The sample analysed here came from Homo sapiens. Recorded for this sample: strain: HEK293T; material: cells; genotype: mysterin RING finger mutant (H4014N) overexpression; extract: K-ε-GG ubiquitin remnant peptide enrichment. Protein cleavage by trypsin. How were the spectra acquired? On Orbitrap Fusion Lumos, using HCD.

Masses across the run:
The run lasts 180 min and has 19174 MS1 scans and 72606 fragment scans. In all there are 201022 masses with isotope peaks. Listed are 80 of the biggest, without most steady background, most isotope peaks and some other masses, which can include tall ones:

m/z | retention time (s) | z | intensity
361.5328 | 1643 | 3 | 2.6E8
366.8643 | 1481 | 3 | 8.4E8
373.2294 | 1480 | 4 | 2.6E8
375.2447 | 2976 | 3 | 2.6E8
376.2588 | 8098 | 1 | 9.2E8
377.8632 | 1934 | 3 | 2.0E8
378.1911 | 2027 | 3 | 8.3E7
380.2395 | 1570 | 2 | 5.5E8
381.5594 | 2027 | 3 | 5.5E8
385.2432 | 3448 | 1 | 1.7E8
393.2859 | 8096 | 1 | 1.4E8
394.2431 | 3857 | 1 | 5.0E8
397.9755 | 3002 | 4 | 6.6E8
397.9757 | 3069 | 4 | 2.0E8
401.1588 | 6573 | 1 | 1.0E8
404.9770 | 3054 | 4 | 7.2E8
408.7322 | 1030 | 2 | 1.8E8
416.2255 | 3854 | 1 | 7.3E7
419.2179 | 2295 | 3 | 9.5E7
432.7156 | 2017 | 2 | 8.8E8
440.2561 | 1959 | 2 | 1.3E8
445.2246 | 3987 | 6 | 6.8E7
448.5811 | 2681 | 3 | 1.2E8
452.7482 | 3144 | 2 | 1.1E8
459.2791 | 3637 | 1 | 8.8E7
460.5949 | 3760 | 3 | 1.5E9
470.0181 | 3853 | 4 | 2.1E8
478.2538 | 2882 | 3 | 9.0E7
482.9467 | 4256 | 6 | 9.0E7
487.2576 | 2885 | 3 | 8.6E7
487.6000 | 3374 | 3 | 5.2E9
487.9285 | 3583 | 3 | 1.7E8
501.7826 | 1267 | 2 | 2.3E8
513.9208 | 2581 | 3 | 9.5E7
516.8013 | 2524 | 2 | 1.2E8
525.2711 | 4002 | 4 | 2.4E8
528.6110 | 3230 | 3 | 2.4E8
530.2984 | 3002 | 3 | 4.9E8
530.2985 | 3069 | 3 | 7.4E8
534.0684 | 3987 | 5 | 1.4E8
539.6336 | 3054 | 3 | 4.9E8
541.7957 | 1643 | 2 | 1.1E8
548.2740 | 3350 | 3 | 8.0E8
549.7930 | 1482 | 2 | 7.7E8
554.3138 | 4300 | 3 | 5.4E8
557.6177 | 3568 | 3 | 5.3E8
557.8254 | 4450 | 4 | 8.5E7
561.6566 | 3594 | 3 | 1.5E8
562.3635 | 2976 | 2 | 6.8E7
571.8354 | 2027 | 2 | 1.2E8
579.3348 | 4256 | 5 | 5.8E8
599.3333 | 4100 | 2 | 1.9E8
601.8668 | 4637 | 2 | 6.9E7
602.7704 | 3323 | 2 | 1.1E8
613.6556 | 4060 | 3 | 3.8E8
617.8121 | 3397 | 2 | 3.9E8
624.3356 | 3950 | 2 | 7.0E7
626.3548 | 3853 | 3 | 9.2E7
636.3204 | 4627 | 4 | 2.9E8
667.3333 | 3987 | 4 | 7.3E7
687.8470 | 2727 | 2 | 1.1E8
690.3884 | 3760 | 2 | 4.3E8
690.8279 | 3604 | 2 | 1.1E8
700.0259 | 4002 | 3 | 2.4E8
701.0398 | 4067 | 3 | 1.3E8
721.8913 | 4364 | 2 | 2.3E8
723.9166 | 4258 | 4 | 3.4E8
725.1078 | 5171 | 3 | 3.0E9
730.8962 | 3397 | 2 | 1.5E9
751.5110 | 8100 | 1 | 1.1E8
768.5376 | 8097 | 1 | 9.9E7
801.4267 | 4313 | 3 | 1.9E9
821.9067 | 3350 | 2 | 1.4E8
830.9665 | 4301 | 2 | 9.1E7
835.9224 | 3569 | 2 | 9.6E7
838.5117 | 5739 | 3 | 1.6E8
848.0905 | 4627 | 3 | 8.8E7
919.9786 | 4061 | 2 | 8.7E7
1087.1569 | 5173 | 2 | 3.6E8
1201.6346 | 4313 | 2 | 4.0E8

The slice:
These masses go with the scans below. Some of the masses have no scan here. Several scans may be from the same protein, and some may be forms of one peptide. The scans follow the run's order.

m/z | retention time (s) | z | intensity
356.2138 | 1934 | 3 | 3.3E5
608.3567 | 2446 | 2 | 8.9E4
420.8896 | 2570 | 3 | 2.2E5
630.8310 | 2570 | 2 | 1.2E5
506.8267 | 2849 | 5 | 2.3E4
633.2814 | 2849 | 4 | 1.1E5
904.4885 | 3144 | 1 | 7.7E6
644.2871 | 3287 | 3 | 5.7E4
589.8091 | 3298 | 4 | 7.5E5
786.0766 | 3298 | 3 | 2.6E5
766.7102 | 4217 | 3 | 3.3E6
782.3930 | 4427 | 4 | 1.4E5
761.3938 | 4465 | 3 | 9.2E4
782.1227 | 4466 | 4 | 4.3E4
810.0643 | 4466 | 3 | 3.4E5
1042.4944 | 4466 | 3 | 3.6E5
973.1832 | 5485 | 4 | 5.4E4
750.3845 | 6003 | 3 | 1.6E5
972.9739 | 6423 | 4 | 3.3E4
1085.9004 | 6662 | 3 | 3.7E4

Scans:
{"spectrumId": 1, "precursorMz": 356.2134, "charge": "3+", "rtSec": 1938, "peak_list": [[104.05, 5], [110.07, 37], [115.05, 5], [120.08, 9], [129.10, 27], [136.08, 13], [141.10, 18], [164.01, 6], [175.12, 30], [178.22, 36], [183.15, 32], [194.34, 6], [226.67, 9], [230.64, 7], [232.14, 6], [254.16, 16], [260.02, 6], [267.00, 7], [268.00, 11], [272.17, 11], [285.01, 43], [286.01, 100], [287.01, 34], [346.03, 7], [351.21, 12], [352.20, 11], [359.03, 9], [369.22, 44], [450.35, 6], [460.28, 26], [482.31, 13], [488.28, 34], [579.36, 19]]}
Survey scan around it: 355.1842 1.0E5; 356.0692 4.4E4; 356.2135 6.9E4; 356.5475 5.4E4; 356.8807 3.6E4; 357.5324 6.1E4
Labelled peaks:
175.12,y1
272.17,y2
369.22,y3
482.31,y4
579.36,y5
254.16,b2
351.21,b3
488.28,b4
352.20,y3-NH3
460.28,a4
110.07,Imm-H
Potential peptides: {"RPPHPLPPR": "firm"}

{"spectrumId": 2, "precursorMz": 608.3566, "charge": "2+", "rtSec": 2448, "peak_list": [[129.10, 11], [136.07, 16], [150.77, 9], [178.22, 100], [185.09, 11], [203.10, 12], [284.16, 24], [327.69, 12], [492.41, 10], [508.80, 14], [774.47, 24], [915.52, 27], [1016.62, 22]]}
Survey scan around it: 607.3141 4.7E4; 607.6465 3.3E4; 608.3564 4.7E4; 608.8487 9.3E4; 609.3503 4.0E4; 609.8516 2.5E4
Labelled peaks:
774.47,y8
1016.62,y9
508.80,y9^2
129.10,y1-H2O
Potential peptides: {"AQK(gg)AVASLSVK": "tentative"}

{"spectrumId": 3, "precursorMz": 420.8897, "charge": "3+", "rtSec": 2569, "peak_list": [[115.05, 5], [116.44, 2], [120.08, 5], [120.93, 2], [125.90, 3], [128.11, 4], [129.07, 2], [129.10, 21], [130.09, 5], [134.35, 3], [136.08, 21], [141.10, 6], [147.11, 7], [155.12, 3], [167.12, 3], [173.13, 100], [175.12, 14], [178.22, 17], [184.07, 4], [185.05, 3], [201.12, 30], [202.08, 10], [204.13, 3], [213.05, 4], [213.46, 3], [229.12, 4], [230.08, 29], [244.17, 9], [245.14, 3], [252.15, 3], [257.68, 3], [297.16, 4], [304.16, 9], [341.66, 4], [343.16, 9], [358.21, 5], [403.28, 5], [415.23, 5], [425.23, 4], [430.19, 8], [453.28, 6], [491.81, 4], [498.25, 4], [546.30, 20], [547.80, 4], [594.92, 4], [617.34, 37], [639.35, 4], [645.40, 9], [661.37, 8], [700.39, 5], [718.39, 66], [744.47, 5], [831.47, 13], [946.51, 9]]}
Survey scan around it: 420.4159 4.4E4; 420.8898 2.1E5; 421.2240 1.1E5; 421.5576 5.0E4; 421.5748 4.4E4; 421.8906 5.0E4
Labelled peaks:
175.12,y1
304.16,y2
546.30,y3
617.34,y4
718.39,y5
831.47,y6
946.51,y7
201.12,b2
430.19,b4
700.39,y5-H2O
297.16,b3-H2O
173.13,a2
202.08,int. ND-CO
229.12,int. DI
230.08,int. ND
343.16,int. LND
415.23,int. TAK(gg)
Potential peptides: {"SLNDITAK(gg)ER": "firm"}

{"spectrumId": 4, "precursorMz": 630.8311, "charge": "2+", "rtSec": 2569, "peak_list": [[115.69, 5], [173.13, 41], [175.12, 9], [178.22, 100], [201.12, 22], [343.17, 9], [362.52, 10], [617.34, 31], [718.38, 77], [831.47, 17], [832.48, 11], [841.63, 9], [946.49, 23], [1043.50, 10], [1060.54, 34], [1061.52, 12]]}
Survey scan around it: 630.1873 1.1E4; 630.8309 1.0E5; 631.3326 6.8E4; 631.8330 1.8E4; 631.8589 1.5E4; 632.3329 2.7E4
Same neutral mass as scan 3, at another charge and at about the same time. Recurring here: that scan's b2, y1, y4, y5 and y6.
Labelled peaks:
175.12,y1
617.34,y4
718.38,y5
831.47,y6
946.49,y7
1060.54,y8
201.12,b2
1043.50,y8-NH3
173.13,a2
Potential peptides: {"SLNDITAK(gg)ER": "firm"}

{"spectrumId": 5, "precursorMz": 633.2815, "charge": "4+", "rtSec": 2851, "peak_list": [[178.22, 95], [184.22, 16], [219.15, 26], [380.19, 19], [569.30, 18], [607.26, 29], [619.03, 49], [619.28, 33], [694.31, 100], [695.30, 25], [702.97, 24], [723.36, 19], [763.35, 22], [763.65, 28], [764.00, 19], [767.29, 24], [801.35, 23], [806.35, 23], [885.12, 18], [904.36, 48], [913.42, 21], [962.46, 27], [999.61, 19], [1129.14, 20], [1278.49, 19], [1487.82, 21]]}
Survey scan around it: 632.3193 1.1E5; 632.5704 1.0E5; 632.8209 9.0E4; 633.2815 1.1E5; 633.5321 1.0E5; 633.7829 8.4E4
Labelled peaks:
607.26,y6
767.29,y7
904.36,y8
694.31,y12^2
801.35,y14^2
Potential peptides: {"K(gg)YQEHEDVPIC(cam)IHC(cam)SAGC(cam)GR": "good"}

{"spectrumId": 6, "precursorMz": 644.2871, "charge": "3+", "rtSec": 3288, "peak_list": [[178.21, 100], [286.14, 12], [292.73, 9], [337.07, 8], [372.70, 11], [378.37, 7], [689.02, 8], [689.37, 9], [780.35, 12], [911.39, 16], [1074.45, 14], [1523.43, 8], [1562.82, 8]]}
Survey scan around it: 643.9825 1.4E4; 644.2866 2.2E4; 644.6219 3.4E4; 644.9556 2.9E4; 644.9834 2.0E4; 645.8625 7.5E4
Labelled peaks:
780.35,y5
911.39,y6
1074.45,y7
286.14,b3
Potential peptides: {"ADVLSGENAYMC(cam)AK(gg)C(cam)K": "good"}

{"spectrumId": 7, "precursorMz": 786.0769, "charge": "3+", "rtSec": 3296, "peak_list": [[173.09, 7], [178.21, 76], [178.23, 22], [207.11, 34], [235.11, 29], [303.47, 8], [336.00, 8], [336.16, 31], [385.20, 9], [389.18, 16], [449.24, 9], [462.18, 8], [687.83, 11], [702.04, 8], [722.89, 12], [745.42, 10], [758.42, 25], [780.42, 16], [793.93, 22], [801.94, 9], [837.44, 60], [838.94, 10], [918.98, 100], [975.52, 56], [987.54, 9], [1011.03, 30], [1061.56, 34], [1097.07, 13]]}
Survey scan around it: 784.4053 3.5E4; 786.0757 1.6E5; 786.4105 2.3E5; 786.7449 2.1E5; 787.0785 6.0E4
Labelled peaks:
987.54,y7
722.89,y11^2
758.42,y12^2
793.93,y13^2
837.44,y14^2
918.98,y15^2
975.52,y16^2
1011.03,y17^2
1061.56,y18^2
1097.07,y19^2
235.11,b2
336.16,b3
389.18,b4-H2O
207.11,a2
173.09,int. AT
449.24,int. TALY
Potential peptides: {"YATALYSAASKQNKLEQVEK(gg)": "tentative", "YATALYSAASK(gg)QNKLEQVEK": "speculative", "YATALYSAASKQNK(gg)LEQVEK": "speculative"}

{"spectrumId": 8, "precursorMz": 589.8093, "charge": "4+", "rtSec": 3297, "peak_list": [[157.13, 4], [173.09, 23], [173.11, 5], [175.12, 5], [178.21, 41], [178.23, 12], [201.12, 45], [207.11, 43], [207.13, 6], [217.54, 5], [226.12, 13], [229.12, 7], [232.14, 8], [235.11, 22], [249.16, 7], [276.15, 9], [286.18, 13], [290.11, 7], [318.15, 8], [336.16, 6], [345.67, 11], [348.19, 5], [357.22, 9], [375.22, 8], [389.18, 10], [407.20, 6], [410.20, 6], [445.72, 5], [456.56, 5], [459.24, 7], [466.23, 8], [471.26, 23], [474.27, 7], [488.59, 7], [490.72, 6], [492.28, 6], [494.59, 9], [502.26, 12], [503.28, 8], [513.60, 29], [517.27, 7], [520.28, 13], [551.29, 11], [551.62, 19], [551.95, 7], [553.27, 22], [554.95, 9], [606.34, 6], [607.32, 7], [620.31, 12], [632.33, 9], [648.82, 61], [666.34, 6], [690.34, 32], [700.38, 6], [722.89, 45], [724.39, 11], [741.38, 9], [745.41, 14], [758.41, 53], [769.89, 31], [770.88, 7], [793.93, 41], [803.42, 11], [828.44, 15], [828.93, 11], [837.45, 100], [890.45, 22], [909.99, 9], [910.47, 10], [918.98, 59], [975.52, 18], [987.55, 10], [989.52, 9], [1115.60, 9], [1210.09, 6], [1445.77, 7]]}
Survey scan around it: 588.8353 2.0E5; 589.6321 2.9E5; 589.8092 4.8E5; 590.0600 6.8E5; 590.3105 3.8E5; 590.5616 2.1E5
Labelled peaks:
276.15,y2
375.22,y3
503.28,y4
632.33,y5
745.41,y6
987.55,y8
1115.60,y9
722.89,y11^2
758.41,y12^2
793.93,y13^2
837.45,y14^2
918.98,y15^2
975.52,y16^2
235.11,b2
336.16,b3
407.20,b4
520.28,b5
357.22,y3-H2O
828.44,y14-H2O^2
828.93,y14-NH3^2
909.99,y15-H2O^2
910.47,y15-NH3^2
318.15,b3-H2O
389.18,b4-H2O
502.26,b5-H2O
207.11,a2
492.28,a5
173.09,int. AT
201.12,int. VE-CO
229.12,int. VE
286.18,int. TAL
348.19,int. ALY
Potential peptides: {"YATALYSAASK(gg)QNKLEQVEK": "fair", "YATALYSAASKQNK(gg)LEQVEK": "speculative"}

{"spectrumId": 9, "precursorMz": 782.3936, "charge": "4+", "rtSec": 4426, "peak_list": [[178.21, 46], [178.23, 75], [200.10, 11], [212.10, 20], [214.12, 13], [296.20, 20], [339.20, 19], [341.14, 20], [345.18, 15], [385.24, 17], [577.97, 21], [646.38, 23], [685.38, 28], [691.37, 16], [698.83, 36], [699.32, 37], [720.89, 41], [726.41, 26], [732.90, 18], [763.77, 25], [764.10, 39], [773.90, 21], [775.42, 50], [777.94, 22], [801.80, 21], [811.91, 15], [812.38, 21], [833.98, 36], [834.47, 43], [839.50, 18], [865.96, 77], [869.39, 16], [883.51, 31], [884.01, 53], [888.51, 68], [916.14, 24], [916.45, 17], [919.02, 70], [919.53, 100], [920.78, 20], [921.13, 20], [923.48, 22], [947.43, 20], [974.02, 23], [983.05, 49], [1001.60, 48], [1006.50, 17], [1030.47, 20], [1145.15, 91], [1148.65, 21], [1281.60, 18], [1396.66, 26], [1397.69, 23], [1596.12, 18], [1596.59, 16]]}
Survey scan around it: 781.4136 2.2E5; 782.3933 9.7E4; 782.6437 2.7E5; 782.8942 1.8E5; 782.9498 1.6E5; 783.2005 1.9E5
Labelled peaks:
646.38,y6
775.42,y7
888.51,y8
1001.60,y9
1148.65,y10
865.96,y15^2
923.48,y16^2
920.78,y23^3
1281.60,b11
1396.66,b12
698.83,b12^2
341.14,int. PEN
699.32,b12^2 13C
Potential peptides: {"(pyro)-QAALK(gg)SHYADVDPENQNFLLESNLGKK": "good"}

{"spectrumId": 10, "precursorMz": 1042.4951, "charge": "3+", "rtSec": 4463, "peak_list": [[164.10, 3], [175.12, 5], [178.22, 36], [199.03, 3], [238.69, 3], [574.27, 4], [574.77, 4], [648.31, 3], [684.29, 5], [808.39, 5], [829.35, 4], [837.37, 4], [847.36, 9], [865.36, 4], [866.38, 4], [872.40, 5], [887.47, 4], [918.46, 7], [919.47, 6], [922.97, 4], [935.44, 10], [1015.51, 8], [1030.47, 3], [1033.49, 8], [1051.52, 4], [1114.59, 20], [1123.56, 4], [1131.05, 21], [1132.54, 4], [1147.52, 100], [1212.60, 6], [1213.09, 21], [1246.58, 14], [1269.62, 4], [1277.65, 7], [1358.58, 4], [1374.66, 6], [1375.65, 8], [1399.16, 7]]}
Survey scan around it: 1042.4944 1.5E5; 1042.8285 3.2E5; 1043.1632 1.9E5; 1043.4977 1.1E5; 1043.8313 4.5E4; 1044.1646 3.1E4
Labelled peaks:
175.12,y1
648.31,y5
935.44,y8
1147.52,y10
574.27,y10^2
1246.58,y11
1374.66,y12
1131.05,y19^2
1212.60,y20^2
865.36,b9
684.29,b8-H2O
847.36,b9-H2O
837.37,a9
574.77,y10^2 13C
Potential peptides: {"GSGQGDSLYPVGYLDK(gg)QVPDTSVQETDR": "good"}

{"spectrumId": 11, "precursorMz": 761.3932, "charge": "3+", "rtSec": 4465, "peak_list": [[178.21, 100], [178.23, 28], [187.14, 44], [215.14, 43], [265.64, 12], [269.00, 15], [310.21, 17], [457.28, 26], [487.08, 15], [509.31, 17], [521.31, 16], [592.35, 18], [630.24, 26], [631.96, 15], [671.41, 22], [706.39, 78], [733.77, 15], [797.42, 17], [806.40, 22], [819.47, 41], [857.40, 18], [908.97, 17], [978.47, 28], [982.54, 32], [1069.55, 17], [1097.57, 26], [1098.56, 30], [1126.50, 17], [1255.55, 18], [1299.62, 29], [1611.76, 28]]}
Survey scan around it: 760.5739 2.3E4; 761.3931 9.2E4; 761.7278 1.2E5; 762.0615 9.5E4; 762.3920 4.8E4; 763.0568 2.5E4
Labelled peaks:
521.31,y4
592.35,y5
706.39,y6
819.47,y7
982.54,y8
1097.57,y9
1299.62,y11
1611.76,y14
806.40,y14^2
215.14,b2
671.41,b5
1098.56,b9
310.21,b3-H2O
187.14,a2
457.28,int. TLK(gg)
630.24,int. PSQDSD
Potential peptides: {"LTLK(gg)TPSQDSDYINANFIK": "firm"}

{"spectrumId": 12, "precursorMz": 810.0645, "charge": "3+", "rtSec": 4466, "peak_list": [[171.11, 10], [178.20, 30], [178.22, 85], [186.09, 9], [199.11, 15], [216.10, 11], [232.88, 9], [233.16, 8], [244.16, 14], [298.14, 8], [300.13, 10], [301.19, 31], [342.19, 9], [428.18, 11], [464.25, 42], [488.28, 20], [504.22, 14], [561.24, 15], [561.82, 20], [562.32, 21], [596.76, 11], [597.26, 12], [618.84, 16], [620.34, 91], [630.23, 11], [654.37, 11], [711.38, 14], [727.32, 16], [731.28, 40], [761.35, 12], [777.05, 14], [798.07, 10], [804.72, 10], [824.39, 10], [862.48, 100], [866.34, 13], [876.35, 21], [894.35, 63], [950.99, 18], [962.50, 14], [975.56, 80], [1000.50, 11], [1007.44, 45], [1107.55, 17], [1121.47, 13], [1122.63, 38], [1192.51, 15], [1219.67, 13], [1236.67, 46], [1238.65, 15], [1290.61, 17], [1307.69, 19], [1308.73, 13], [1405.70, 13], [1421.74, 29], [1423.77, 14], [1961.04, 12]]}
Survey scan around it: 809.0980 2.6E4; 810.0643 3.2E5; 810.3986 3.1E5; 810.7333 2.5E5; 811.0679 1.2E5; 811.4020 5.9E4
Labelled peaks:
244.16,y2
301.19,y3
464.25,y4
620.34,y6
862.48,y7
975.56,y8
488.28,y8^2
1122.63,y9
561.82,y9^2
1236.67,y10
618.84,y10^2
1307.69,y11
654.37,y11^2
1421.74,y12
711.38,y12^2
199.11,b2
731.28,b7
894.35,b8
1007.44,b9
1121.47,b10
1192.51,b11
1219.67,y10-NH3
876.35,b8-H2O
171.11,a2
186.09,int. NA
216.10,int. SQ
300.13,int. NAN
428.18,int. PSQD
630.23,int. PSQDSD
Potential peptides: {"TPSQDSDYINANFIK(gg)GVYGPK": "firm"}

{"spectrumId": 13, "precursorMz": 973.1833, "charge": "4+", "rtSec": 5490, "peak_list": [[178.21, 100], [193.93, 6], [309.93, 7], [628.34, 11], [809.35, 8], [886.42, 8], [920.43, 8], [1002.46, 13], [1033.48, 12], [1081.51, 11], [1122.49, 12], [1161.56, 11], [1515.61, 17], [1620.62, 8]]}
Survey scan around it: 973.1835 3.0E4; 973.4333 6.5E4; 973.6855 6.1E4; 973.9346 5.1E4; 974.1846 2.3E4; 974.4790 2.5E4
Labelled peaks:
628.34,y5
886.42,y7
1161.56,y9
920.43,b8
1122.49,b10
1515.61,b13
Potential peptides: {"DAEAHPWLSDYDDLTSATYDK(gg)GYQFEEENPLR": "tentative"}

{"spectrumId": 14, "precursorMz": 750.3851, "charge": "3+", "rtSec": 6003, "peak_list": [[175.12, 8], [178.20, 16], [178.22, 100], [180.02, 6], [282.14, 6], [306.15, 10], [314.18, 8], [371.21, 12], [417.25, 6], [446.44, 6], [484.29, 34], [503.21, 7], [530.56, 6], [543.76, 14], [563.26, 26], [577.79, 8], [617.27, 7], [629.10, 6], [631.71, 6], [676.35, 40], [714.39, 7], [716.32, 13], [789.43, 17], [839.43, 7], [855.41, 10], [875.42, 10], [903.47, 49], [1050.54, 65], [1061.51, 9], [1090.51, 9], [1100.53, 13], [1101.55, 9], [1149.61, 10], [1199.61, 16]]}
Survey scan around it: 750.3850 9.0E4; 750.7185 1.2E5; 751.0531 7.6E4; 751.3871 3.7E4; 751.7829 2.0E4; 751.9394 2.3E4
Labelled peaks:
175.12,y1
563.26,y4
676.35,y5
789.43,y6
903.47,y7
1050.54,y8
1149.61,y9
371.21,b3
484.29,b4
839.43,b7
1100.53,b9
1199.61,b10
716.32,int. PEEFNV
Potential peptides: {"AGK(gg)IPEEFNVFNLIQEMR": "firm"}

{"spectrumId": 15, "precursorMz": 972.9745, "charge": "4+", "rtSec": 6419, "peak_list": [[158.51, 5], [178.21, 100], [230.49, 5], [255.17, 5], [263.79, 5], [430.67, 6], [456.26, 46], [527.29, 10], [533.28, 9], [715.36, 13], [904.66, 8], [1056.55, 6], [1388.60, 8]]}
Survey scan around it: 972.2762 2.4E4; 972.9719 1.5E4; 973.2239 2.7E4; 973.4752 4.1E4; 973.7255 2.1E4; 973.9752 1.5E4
Labelled peaks:
456.26,y4
527.29,y5
715.36,y7
533.28,b5
Potential peptides: {"SFAQVLELSAEASK(gg)EAALANQEVWEETQGMAPPSR": "tentative"}

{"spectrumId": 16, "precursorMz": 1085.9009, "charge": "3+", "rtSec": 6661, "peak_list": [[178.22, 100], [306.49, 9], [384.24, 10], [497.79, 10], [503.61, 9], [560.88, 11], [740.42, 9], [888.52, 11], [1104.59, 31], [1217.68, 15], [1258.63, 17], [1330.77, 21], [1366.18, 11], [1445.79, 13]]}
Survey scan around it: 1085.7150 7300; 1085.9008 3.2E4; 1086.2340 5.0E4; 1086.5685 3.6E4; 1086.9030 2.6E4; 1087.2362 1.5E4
Labelled peaks:
888.52,y7
1104.59,y9
1217.68,y10
1330.77,y11
1445.79,y12
740.42,b7
Potential peptides: {"LLGELDVGDSEENVQVLDLLSELK(gg)DVTAK": "tentative"}

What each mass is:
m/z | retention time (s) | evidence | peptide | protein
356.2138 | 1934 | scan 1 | RPPHPLPPR | TPR
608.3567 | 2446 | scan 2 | AQK(gg)AVASLSVK (uncertain) | TPR, if the peptide is right
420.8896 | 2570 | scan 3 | SLNDITAK(gg)ER | ATP5PO
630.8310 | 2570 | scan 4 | SLNDITAK(gg)ER | ATP5PO
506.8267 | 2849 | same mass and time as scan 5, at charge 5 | K(gg)YQEHEDVPIC(cam)IHC(cam)SAGC(cam)GR | PTPN12
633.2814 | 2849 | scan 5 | K(gg)YQEHEDVPIC(cam)IHC(cam)SAGC(cam)GR | PTPN12
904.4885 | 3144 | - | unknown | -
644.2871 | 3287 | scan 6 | ADVLSGENAYMC(cam)AK(gg)C(cam)K | USP36
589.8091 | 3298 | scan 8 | YATALYSAASK(gg)QNKLEQVEK (site uncertain) | ATP5PO
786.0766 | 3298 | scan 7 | YATALYSAASKQNKLEQVEK(gg) (site uncertain) | ATP5PO
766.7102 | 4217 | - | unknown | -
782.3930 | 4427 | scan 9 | (pyro)-QAALK(gg)SHYADVDPENQNFLLESNLGKK | SLC38A2
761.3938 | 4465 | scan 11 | LTLK(gg)TPSQDSDYINANFIK | PTPN12
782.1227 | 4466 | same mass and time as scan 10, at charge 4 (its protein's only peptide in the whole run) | GSGQGDSLYPVGYLDK(gg)QVPDTSVQETDR | EMC4 (rests on one peptide)
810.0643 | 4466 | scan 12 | TPSQDSDYINANFIK(gg)GVYGPK | PTPN12
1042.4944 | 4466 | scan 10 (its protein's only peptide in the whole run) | GSGQGDSLYPVGYLDK(gg)QVPDTSVQETDR | EMC4 (rests on one peptide)
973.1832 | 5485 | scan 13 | DAEAHPWLSDYDDLTSATYDK(gg)GYQFEEENPLR (uncertain) | PEX5, if the peptide is right
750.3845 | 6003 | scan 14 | AGK(gg)IPEEFNVFNLIQEMR | PTPN12
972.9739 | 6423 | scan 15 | SFAQVLELSAEASK(gg)EAALANQEVWEETQGMAPPSR (uncertain) | HAUS8, if the peptide is right
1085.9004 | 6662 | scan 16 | LLGELDVGDSEENVQVLDLLSELK(gg)DVTAK (uncertain) | HAUS8, if the peptide is right

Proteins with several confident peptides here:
- Scans 3, 4, 7 and 8: 2 peptides of ATP synthase peripheral stalk subunit OSCP, mitochondrial (ATP5PO, P48047). These scans cover residues 41-60 and 91-100 of its 213 residues.
- Scans 5, 11, 12 and 14: 4 peptides of Tyrosine-protein phosphatase non-receptor type 12 (PTPN12, Q05209). These scans cover residues 77-101, 218-237 and 253-270 of its 780 residues.